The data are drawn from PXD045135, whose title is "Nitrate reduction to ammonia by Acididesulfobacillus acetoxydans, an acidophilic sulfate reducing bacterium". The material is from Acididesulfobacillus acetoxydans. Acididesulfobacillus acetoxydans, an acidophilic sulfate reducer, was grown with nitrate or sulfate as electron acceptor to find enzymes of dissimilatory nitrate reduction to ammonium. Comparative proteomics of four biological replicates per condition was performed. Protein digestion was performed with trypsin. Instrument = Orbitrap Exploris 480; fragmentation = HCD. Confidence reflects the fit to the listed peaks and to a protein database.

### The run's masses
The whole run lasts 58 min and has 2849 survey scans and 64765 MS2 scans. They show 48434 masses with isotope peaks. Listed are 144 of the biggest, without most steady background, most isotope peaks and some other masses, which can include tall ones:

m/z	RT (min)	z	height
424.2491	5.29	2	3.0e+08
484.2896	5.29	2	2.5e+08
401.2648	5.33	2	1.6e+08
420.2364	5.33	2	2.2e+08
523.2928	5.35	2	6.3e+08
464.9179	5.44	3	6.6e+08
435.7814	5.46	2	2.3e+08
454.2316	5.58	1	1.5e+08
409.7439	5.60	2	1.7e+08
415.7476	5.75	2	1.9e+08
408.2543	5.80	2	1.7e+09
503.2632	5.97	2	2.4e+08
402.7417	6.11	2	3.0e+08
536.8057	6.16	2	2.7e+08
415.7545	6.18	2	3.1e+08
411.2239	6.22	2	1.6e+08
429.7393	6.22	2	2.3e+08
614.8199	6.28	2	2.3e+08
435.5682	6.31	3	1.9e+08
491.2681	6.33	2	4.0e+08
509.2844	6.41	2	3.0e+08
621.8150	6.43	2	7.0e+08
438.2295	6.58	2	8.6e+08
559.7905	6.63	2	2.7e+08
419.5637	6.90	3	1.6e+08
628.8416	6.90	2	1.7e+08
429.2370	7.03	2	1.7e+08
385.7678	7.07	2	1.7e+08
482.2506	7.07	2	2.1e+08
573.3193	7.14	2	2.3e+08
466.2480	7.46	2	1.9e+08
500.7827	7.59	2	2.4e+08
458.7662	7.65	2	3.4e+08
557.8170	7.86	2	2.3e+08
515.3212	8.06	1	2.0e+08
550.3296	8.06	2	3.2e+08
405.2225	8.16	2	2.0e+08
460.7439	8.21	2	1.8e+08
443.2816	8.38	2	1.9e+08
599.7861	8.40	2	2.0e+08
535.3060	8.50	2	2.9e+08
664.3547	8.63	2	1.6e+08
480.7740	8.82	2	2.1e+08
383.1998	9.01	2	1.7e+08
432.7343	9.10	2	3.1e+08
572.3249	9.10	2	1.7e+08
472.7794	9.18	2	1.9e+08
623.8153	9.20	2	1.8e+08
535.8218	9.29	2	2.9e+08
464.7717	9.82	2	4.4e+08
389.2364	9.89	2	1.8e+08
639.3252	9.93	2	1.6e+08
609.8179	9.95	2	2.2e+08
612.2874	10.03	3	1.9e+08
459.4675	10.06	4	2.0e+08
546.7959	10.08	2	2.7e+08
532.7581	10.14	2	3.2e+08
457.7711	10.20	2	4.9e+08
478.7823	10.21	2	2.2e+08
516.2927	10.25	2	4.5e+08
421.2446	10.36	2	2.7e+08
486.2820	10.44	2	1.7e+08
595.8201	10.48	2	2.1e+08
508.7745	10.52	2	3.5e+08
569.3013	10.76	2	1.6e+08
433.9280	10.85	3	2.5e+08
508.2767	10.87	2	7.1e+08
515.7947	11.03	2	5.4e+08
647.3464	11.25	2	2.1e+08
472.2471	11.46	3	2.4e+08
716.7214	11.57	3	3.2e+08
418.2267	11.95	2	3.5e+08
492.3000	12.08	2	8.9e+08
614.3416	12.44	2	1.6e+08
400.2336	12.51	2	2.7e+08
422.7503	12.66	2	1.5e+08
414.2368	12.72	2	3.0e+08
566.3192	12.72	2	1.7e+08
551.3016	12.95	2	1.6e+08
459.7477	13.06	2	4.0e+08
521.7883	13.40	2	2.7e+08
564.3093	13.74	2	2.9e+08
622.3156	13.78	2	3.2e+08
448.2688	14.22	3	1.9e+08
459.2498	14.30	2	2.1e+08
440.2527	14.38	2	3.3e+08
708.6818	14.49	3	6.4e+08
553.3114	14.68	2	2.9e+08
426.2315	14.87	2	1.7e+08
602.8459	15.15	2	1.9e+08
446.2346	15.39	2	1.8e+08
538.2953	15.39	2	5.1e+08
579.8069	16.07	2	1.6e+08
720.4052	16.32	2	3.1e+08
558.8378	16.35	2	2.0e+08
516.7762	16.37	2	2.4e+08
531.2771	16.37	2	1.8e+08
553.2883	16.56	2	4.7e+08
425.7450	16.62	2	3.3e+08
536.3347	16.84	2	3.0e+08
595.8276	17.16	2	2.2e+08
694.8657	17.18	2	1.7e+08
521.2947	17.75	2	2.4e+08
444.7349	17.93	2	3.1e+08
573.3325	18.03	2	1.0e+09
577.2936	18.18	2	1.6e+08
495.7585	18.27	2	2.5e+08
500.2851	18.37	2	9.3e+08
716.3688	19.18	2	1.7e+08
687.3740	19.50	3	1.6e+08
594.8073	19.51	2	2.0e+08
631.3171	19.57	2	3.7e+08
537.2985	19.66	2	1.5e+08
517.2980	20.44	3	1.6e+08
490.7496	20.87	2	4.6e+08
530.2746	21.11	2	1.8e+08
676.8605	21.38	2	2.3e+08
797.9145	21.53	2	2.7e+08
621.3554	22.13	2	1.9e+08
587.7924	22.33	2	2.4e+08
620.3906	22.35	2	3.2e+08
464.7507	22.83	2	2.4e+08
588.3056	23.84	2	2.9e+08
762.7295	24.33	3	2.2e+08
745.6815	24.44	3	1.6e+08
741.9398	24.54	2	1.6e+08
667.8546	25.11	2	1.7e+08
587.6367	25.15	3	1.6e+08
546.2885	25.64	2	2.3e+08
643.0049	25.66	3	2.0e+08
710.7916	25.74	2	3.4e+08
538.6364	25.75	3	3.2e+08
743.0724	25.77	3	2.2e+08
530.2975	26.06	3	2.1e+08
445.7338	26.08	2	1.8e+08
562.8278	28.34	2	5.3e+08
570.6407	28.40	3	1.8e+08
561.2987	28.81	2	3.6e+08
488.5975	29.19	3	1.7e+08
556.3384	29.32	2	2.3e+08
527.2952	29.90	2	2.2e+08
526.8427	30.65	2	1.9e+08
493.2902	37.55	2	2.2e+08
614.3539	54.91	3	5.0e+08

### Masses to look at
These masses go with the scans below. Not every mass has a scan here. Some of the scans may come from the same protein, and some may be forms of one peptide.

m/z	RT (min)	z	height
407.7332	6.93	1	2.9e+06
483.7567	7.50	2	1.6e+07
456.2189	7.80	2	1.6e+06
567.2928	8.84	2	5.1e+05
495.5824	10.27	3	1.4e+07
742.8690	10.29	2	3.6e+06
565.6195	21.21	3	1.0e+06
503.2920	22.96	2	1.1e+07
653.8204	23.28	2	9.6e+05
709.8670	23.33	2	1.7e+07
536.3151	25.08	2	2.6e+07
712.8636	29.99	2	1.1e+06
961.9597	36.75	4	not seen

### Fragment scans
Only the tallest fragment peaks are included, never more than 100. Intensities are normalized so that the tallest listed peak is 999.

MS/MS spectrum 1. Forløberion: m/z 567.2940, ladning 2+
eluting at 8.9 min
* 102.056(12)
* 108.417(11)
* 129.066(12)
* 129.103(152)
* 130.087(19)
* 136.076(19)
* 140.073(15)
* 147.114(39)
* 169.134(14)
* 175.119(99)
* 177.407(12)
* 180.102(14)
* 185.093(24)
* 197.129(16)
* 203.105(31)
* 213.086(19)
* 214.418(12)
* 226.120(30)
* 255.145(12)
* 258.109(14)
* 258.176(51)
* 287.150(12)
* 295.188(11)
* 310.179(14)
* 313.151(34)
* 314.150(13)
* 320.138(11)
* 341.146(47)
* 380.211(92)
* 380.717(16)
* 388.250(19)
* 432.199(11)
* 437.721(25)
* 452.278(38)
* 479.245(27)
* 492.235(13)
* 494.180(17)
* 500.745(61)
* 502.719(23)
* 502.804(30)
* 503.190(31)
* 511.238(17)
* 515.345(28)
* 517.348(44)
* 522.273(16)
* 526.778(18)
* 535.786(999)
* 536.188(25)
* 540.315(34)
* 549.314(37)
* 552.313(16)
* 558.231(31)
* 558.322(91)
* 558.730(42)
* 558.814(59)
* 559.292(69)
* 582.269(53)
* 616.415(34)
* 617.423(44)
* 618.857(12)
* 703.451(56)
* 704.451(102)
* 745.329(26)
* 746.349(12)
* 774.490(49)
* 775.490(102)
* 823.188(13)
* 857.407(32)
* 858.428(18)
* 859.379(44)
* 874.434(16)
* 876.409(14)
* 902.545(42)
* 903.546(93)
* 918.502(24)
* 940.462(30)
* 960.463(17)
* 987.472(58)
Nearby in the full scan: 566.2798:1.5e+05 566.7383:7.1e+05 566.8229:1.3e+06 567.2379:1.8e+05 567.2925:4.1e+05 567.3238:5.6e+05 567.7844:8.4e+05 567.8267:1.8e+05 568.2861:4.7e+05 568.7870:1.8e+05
Fragment ions: 129.103 y1-H2O, 130.087 y1-NH3, 136.076 Imm-Y, 147.114 y1, 287.150 b2-NH3, 552.313 y4, 582.269 b4, 745.329 b5, 859.379 b6, 987.472 b7
Top hit: FRYDYNKK, probable
Another precursor seems to contribute: ETGAASVTLKR (2+), giving 175.119 y1, 517.348 y4, 616.415 y5, 703.451 y6, 774.490 y7, 902.545 y9

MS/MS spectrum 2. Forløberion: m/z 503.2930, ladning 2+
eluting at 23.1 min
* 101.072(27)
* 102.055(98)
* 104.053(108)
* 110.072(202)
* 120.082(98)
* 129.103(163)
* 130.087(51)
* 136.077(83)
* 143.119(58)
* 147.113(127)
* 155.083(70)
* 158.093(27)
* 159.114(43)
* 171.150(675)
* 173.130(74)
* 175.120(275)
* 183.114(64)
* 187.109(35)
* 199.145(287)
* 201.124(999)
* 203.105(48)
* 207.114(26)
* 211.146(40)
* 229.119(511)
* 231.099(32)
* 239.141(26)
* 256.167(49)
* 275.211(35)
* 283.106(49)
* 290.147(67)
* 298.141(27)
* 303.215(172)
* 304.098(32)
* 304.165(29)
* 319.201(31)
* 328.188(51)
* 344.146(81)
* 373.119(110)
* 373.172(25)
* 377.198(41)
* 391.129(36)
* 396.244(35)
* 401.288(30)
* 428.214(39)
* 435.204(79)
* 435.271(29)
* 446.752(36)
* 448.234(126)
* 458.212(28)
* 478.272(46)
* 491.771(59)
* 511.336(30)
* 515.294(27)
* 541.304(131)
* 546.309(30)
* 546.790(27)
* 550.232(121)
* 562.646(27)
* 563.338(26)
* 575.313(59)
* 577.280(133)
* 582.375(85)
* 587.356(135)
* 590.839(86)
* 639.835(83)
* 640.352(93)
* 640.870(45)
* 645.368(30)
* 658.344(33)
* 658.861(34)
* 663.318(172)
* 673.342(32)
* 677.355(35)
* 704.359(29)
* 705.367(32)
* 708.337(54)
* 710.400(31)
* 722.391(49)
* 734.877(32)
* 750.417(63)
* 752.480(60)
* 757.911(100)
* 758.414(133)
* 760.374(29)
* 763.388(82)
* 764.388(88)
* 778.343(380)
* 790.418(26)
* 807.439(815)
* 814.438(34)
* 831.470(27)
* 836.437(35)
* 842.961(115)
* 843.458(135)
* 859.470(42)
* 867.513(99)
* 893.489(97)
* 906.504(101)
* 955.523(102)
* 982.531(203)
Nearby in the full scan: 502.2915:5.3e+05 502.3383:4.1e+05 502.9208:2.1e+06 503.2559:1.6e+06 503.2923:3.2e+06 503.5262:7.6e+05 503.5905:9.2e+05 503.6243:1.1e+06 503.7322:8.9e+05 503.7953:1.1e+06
Fragment ions: 102.055 Imm-E, 136.077 Imm-Y, 158.093 y1-NH3, 171.150 a2, 175.120 y1, 199.145 b2, 256.167 b3, 401.288 y3, 587.356 y5, 750.417 y6, 790.418 y7-NH3, 807.439 y7, 831.470 b8, 906.504 y8
Top hit: VVGYGEILR, secure
Another precursor seems to contribute: VEVVVDDGIAHVKK (3+), giving 147.113 y1, 229.119 b2, 275.211 y2, 328.188 b3, 511.336 y4, 582.375 y5, 752.480 y7, 867.513 y8, 982.531 y9

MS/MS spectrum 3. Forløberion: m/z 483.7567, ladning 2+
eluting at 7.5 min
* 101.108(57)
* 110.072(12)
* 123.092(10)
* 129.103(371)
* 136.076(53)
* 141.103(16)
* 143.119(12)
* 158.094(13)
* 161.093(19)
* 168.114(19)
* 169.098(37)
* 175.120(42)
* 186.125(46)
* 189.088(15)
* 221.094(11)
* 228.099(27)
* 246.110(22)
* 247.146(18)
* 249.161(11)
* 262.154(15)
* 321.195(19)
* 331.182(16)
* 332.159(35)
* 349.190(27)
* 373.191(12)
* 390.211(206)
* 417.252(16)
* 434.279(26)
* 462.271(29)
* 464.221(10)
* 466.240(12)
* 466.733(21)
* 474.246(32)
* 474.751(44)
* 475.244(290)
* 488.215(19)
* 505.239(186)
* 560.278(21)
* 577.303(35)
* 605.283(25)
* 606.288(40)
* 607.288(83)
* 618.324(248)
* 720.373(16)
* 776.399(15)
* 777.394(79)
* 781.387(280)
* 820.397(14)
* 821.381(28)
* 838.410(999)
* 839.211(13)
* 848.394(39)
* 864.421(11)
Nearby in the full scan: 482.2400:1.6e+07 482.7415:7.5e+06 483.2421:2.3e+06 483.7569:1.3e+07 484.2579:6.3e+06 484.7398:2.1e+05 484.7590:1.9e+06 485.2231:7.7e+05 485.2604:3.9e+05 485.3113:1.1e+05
Fragment ions: 101.108 a1, 136.076 Imm-Y, 158.094 y1-NH3, 168.114 b2-H2O, 169.098 b2-NH3, 175.120 y1, 186.125 b2, 221.094 internal GY, 262.154 y2, 321.195 a3, 331.182 b3-H2O, 332.159 b3-NH3, 349.190 b3, 390.211 y3, 434.279 a4, 462.271 b4, 474.751 precursor-H2O++, 475.244 precursor-NH3++, 488.215 y4-NH3, 505.239 y4, 560.278 b5-NH3, 577.303 b5, 618.324 y5, 781.387 y6, 820.397 y7-H2O, 821.381 y7-NH3, 838.410 y7
Top hit: KGYLDQSR, secure

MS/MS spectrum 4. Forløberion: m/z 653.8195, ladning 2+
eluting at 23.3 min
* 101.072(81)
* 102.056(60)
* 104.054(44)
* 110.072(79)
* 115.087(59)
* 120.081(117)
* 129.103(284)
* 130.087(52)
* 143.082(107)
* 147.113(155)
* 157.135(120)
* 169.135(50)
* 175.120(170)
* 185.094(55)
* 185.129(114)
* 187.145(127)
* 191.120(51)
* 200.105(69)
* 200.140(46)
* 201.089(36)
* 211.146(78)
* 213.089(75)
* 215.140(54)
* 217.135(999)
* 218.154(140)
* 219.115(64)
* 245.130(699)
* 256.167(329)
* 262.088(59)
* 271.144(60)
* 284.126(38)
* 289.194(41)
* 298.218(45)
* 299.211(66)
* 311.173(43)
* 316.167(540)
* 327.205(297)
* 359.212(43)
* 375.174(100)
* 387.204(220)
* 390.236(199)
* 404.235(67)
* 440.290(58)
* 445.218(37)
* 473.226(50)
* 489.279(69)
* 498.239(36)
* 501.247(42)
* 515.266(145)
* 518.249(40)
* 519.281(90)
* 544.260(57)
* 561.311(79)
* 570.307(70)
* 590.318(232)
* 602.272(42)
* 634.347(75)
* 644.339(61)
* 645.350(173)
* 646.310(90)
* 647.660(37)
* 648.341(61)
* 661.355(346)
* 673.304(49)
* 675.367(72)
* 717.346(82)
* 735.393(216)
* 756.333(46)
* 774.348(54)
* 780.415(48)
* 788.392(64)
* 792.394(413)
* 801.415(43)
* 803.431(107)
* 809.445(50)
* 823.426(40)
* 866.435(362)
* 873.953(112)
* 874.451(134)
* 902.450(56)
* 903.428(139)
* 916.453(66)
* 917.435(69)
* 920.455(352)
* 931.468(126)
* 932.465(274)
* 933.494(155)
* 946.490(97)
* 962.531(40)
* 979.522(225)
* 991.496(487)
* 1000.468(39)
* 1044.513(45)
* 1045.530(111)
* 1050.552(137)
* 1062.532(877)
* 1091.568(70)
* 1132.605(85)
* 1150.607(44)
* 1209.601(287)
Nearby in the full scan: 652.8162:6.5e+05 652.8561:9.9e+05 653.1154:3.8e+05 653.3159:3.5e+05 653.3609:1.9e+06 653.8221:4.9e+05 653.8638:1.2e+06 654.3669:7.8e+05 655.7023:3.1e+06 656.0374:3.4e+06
Fragment ions: 101.072 Imm-Q, 102.056 Imm-E, 104.054 Imm-M, 175.120 y1, 262.088 b2, 311.173 b3-CH4SO, 375.174 b3, 489.279 y5, 675.367 y6, 803.431 y7, 932.465 y8, 1000.468 b8-H2O, 1045.530 y9
Top hit: M(+15.99)NLEQWTVGGR, probable
Another precursor seems to contribute: AALAIMTTDTVAK (2+), giving 143.082 b2, 147.113 y1, 256.167 b3, 327.205 b4, 440.290 b5, 634.347 y6, 735.393 y7, 866.435 y8, 979.522 y9, 1050.552 y10

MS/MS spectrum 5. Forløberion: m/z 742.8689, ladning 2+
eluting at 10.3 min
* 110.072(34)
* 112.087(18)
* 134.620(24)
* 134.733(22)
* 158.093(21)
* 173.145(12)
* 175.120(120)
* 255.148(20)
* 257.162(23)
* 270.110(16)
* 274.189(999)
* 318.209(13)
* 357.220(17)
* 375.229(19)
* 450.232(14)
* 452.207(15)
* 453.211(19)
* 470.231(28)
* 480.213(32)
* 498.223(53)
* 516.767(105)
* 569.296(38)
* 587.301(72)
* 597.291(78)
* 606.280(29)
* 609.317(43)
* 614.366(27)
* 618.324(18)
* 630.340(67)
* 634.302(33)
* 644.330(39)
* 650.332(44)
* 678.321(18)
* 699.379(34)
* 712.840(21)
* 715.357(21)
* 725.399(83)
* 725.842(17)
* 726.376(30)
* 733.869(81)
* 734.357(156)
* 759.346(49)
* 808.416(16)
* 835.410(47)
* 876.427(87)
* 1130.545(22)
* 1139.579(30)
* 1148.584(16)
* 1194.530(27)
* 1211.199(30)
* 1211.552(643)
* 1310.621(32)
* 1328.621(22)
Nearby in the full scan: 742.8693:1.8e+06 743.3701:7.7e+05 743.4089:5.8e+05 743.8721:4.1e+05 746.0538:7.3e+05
Fragment ions: 110.072 Imm-H, 112.087 Imm-R-NH3, 158.093 y1-NH3, 175.120 y1, 257.162 y2-NH3, 274.189 y2, 453.211 b4, 516.767 y8++, 606.280 b10++, 609.317 b5, 634.302 y10-NH3++, 650.332 y5, 733.869 precursor-H2O++, 734.357 precursor-NH3++, 835.410 b7, 876.427 y7, 1194.530 b10-NH3, 1211.552 b10, 1310.621 b11
Top hit: ISHDRPEFNDVR, probable

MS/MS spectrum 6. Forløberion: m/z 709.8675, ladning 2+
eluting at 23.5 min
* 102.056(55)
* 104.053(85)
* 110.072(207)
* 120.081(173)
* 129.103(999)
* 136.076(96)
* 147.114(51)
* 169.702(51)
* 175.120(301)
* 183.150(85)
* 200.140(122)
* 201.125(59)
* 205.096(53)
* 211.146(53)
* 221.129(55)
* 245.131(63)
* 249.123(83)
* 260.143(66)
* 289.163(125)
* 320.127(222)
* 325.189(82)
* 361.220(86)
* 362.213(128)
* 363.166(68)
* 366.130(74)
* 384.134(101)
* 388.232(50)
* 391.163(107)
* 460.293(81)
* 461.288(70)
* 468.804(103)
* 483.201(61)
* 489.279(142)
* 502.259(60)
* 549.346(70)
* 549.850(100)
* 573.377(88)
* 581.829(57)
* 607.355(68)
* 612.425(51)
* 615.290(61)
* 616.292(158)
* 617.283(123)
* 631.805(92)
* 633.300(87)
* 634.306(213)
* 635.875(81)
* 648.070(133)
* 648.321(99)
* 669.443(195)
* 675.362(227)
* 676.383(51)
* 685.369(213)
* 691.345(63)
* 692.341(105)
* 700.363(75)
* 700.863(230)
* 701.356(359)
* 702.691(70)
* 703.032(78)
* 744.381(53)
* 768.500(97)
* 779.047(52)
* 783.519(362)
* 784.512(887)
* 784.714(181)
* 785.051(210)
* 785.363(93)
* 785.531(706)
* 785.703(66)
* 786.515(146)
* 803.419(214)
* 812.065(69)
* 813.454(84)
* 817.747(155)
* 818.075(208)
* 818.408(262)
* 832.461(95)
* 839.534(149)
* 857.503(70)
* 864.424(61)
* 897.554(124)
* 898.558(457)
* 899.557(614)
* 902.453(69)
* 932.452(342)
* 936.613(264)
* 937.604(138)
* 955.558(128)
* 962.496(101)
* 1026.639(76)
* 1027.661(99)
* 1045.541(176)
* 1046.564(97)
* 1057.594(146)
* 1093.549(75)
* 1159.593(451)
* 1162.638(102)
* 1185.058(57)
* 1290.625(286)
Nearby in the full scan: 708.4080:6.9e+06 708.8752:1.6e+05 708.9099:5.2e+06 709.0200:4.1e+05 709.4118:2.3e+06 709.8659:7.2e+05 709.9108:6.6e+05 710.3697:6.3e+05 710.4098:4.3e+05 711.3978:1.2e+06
Compared with scan 4, the neutral mass is about 112.10 Da heavier. Shared peaks include that scan's y1, y5, y6, y7, y8 and y9.
Fragment ions: 102.056 Imm-E, 104.053 Imm-M, 175.120 y1, 260.143 b2, 289.163 y3, 388.232 y4, 489.279 y5, 675.362 y6, 700.863 precursor-H2O++, 701.356 precursor-NH3++, 744.381 b6, 803.419 y7, 932.452 y8, 1045.541 y9, 1159.593 y10, 1290.625 y11
Top hit: KMNLEQWTVGGR, secure

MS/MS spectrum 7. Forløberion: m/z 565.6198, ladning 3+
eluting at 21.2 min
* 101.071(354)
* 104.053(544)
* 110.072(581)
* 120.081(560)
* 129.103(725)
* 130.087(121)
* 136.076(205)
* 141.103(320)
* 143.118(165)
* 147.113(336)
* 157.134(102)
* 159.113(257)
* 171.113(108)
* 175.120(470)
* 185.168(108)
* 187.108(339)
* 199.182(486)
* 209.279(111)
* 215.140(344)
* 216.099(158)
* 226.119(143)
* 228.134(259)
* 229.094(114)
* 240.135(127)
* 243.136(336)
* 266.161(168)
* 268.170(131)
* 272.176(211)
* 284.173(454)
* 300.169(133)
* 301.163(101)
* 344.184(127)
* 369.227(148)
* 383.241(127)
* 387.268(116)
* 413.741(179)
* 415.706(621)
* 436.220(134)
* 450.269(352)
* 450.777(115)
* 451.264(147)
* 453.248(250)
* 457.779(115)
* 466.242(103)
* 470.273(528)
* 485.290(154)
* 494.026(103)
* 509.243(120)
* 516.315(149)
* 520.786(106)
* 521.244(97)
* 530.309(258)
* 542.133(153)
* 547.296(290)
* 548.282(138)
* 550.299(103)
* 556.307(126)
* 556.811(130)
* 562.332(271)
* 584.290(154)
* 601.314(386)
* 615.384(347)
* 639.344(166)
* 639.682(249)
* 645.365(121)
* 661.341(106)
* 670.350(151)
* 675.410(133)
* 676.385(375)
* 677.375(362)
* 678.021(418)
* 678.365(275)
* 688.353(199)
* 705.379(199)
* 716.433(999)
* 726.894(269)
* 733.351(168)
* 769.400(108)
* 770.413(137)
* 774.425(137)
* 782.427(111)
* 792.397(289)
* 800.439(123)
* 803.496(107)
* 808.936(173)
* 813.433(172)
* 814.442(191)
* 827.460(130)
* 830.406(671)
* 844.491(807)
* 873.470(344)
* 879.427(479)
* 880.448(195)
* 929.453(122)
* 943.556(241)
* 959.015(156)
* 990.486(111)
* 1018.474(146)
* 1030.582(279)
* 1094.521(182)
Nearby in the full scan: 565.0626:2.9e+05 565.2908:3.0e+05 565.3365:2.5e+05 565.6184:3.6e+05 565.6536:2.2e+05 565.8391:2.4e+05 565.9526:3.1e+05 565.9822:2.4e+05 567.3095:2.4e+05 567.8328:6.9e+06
Fragment ions: 101.071 Imm-Q, 104.053 Imm-M, 110.072 Imm-H, 120.081 Imm-F, 129.103 y1-H2O, 130.087 y1-NH3, 147.113 y1, 226.119 b2-NH3, 266.161 y2-H2O, 284.173 y2, 301.163 b5++, 383.241 y3, 453.248 b4-NH3, 470.273 b4, 509.243 internal DFFV, 530.309 y4, 584.290 b5-NH3, 601.314 b5, 677.375 y5, 688.353 b6, 792.397 y6, 879.427 y7, 990.486 y8-NH3, 1018.474 b9, 1094.521 y9
Top hit: KNNLMSQSDFFVHK, secure

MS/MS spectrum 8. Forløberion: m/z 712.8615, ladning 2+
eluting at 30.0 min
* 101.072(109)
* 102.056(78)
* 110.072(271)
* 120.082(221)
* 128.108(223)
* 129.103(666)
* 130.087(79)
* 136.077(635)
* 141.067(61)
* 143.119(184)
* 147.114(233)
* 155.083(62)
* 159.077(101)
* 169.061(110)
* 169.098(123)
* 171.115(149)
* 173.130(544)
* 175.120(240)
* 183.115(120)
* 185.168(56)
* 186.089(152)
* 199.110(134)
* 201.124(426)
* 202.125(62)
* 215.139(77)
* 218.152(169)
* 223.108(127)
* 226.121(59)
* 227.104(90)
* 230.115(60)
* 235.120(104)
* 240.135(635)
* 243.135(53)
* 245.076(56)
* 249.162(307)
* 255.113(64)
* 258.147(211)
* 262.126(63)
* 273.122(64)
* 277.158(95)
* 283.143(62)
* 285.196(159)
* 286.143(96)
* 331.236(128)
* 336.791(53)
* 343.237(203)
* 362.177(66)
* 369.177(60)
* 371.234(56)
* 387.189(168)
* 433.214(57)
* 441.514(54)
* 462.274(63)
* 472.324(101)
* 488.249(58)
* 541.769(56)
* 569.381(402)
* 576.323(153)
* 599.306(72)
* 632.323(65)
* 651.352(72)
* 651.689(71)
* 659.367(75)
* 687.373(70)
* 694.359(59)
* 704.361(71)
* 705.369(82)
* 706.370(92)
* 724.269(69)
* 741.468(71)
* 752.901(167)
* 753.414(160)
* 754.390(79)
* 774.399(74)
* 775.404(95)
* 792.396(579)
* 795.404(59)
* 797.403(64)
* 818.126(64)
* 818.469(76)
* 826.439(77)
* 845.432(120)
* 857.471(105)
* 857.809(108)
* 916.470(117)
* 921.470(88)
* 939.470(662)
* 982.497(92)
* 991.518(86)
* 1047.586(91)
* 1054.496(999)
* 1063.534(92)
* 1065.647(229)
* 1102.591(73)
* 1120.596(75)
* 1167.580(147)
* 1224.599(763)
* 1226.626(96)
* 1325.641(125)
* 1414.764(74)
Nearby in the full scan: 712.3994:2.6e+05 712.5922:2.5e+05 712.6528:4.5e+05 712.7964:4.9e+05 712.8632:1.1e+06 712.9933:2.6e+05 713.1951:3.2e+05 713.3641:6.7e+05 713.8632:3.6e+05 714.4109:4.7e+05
Fragment ions: 102.056 Imm-E, 120.082 Imm-F, 129.103 y1-H2O, 130.087 y1-NH3, 141.067 internal TG-H2O, 143.119 internal GL-CO, 147.114 y1, 159.077 internal TG, 171.115 internal GL, 173.130 a2, 183.115 b2-H2O, 201.124 b2, 218.152 y2, 240.135 b3-H2O, 258.147 b3, 286.143 internal GLD, 331.236 y3, 343.237 a4, 371.234 b4, 387.189 internal TGLD, 433.214 internal GLDF, 462.274 y4, 576.323 y5, 704.361 precursor-NH3++, 705.369 y6, 774.399 y7-H2O, 792.396 y7, 921.470 y8-H2O, 939.470 y8, 1054.496 y9, 1167.580 y10, 1224.599 y11, 1325.641 y12
Top hit: VTGLDFSENMLAK, secure

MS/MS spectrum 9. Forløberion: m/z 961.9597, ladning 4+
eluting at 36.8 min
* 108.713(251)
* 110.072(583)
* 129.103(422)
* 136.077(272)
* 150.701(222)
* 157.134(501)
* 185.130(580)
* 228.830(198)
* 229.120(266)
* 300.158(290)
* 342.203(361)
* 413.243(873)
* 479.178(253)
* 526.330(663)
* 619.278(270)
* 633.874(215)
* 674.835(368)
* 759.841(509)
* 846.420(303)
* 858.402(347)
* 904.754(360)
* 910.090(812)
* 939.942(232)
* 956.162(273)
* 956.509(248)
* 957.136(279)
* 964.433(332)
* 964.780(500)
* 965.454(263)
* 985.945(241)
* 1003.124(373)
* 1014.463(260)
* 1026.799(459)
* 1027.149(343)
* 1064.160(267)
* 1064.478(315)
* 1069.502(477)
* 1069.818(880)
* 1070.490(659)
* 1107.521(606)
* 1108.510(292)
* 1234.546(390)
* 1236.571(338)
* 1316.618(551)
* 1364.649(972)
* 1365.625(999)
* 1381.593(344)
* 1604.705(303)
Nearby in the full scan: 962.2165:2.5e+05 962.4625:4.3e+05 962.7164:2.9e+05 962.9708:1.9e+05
Fragment ions: 110.072 Imm-H, 136.077 Imm-Y, 157.134 a2, 185.130 b2, 300.158 internal ALD, 342.203 internal LDL, 413.243 b4, 479.178 internal EADY, 526.330 b5, 619.278 y6, 759.841 y14++, 846.420 y8, 910.090 y24+++, 964.433 y25+++, 1069.502 y28+++, 1234.546 y12, 1364.649 y24++, 1381.593 y13
Top hit: LALDLIEADYPPEHYNIYPVHFTDGDNIGSDNAR, probable

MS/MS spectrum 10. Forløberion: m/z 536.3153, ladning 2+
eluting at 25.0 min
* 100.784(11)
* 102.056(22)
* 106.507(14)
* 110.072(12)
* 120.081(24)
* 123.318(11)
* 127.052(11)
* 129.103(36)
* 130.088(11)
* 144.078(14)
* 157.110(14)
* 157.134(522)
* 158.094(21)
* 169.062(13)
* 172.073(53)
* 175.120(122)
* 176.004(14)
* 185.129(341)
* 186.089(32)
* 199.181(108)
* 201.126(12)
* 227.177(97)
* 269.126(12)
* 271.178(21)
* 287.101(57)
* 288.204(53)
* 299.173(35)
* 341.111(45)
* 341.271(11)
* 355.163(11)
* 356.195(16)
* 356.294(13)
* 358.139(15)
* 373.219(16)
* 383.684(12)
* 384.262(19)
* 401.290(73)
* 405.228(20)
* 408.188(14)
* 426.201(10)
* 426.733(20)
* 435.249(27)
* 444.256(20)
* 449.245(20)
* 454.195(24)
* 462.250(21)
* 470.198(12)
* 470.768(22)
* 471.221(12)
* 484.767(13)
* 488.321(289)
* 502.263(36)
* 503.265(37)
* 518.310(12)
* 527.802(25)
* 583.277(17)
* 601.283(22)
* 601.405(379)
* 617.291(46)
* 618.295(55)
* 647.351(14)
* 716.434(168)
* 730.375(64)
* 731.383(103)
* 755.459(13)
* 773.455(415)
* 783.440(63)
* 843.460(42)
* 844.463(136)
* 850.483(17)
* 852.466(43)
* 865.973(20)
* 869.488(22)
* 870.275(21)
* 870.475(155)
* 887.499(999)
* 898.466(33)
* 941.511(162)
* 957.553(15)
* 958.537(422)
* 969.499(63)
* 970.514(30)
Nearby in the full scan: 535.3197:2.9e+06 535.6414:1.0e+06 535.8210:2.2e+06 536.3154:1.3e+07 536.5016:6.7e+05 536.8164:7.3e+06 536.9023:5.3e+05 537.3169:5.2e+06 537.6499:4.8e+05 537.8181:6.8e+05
Fragment ions: 144.078 internal NG-CO, 157.110 y1-H2O, 157.134 a2, 158.094 y1-NH3, 172.073 internal NG, 175.120 y1, 185.129 b2, 186.089 internal AN, 201.126 internal LS, 271.178 a3, 287.101 internal NGD, 288.204 y2, 299.173 b3, 356.195 b4, 358.139 internal ANGD, 384.262 y3-NH3, 401.290 y3, 435.249 y8-H2O++, 444.256 y8++, 454.195 b5-NH3, 470.768 y9-H2O++, 471.221 b5, 488.321 y4, 527.802 precursor-NH3++, 601.405 y5, 716.434 y6, 773.455 y7, 869.488 y8-H2O, 870.475 y8-NH3, 887.499 y8, 941.511 y9-NH3, 958.537 y9
Top hit: LANGDLSLLR, secure
Another precursor seems to contribute: LLILDEPTR (2+), giving 227.177 b2, 373.219 y3, 502.263 y4, 617.291 y5, 730.375 y6, 843.460 y7

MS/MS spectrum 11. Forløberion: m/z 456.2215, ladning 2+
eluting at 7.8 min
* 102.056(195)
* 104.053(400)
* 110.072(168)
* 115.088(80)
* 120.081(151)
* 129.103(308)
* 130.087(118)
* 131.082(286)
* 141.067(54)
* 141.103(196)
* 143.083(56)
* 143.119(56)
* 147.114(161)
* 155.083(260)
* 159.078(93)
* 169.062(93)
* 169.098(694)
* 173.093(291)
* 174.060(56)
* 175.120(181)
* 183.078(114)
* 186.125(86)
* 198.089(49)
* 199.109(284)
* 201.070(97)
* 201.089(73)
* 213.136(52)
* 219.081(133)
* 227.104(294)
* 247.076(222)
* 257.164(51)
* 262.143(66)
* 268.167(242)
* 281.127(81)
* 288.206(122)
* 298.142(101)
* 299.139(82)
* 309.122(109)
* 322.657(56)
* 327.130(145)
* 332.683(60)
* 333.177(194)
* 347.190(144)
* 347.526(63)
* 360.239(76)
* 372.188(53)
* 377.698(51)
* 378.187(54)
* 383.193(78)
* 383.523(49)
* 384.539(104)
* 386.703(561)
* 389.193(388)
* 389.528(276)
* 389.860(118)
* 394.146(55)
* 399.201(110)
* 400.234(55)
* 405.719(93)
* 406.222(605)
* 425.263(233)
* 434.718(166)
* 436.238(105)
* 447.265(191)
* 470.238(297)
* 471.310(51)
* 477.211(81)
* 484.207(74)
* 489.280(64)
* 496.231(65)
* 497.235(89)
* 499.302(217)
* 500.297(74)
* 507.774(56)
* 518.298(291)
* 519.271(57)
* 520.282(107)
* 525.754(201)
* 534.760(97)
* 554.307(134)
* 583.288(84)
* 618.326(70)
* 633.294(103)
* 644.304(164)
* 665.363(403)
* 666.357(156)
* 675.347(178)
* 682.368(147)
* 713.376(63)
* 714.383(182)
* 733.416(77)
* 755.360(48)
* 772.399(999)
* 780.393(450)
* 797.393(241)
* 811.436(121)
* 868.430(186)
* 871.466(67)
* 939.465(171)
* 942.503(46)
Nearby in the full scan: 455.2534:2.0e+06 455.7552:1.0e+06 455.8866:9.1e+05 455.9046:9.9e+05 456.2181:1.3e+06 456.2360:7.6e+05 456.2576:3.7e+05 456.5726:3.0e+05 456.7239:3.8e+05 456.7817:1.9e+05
Fragment ions: 104.053 Imm-M, 120.081 Imm-F, 129.103 y1-H2O, 130.087 y1-NH3, 147.114 y1, 219.081 a2, 247.076 b2, 262.143 y2, 394.146 b3, 447.265 y4, 518.298 y5, 665.363 y6, 780.393 y7
Top hit: MDFAGKDK, secure
Another precursor seems to contribute: EAPEAADQEHLR (3+), giving 175.120 y1, 201.089 b2, 288.206 y2, 298.142 b3, 425.263 y3, 554.307 y4, 682.368 y5, 797.393 y6, 868.430 y7, 939.465 y8

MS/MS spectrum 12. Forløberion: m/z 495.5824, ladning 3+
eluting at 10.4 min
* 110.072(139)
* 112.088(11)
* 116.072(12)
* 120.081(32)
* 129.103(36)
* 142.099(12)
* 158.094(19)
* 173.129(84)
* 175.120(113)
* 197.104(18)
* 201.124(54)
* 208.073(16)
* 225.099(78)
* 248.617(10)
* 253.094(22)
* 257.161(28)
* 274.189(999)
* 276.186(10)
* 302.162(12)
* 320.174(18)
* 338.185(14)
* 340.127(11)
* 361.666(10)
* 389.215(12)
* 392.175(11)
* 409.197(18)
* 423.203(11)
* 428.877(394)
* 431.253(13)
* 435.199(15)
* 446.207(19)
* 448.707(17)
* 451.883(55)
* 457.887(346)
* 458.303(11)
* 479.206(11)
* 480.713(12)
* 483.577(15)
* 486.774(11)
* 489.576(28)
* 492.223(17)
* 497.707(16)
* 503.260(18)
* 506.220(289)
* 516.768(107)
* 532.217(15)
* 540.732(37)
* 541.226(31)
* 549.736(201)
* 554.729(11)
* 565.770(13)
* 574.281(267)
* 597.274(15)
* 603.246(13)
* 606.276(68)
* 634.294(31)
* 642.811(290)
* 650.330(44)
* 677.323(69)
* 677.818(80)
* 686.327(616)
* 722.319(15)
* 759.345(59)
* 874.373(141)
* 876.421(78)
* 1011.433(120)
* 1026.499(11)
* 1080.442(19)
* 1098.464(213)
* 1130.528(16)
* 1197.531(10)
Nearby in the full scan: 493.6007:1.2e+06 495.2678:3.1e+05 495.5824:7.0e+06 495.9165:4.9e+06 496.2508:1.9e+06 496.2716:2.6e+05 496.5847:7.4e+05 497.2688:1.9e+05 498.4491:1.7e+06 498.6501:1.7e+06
Same neutral mass as scan 5, in a different charge state and at about the same time. Shared peaks include that scan's b10++, y1, y2, y5, y7 and y8++.
Fragment ions: 110.072 Imm-H, 112.088 Imm-R-NH3, 120.081 Imm-F, 158.094 y1-NH3, 173.129 a2, 175.120 y1, 197.104 internal SH-CO, 201.124 b2, 225.099 internal SH, 253.094 internal HD, 257.161 y2-NH3, 274.189 y2, 320.174 b3-H2O, 338.185 b3, 340.127 internal SHD, 389.215 y3, 409.197 internal HDR, 428.877 y10+++, 435.199 b4-H2O, 457.887 y11+++, 489.576 precursor-H2O+++, 503.260 y4, 516.768 y8++, 565.770 y9-NH3++, 574.281 y9++, 597.274 b10-H2O++, 603.246 internal PEFND, 606.276 b10++, 634.294 y10-NH3++, 642.811 y10++, 650.330 y5, 677.323 y11-H2O++, 677.818 y11-NH3++, 686.327 y11++, 876.421 y7, 1130.528 y9-NH3
Top hit: ISHDRPEFNDVR, secure

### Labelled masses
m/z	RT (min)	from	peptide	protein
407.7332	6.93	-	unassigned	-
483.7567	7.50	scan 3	KGYLDQSR	UPF0229 protein ABC1477 (A0A8S0XWT2)
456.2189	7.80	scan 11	MDFAGKDK	menG
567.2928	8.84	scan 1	FRYDYNKK	UPF0229 protein ABC1477 (A0A8S0XWT2)
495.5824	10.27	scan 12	ISHDRPEFNDVR	UPF0229 protein ABC1477 (A0A8S0XWT2)
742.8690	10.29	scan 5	ISHDRPEFNDVR	UPF0229 protein ABC1477 (A0A8S0XWT2)
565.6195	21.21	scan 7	KNNLMSQSDFFVHK	Na+/solute symporter (A0A8S0Y034)
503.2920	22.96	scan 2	VVGYGEILR	UPF0229 protein ABC1477 (A0A8S0XWT2)
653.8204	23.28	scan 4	M(+15.99)NLEQWTVGGR	Na+/solute symporter (A0A8S0Y034)
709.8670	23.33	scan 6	KMNLEQWTVGGR	Na+/solute symporter (A0A8S0Y034)
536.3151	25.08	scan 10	LANGDLSLLR	Na+/solute symporter (A0A8S0Y034)
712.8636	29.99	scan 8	VTGLDFSENMLAK	menG
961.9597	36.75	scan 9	LALDLIEADYPPEHYNIYPVHFTDGDNIGSDNAR	UPF0229 protein ABC1477 (A0A8S0XWT2)

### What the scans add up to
- Scans 1, 2, 3, 5, 9 and 12: 5 peptides of UPF0229 protein ABC1477 (DEACI_1901, A0A8S0XWT2). These scans cover residues 17-24, 67-74, 145-156, 358-391 and 405-413 of its 452 residues.
- Scans 4, 6, 7 and 10: 4 peptides of Na+/solute symporter (DEACI_0804, A0A8S0Y034). These scans cover residues 27-38, 100-113 and 297-306 of its 493 residues.
- Scans 8 and 11: 2 peptides of Demethylmenaquinone methyltransferase (menG, A0A8S0XWG5). These scans cover residues 1-8 and 78-90 of its 250 residues.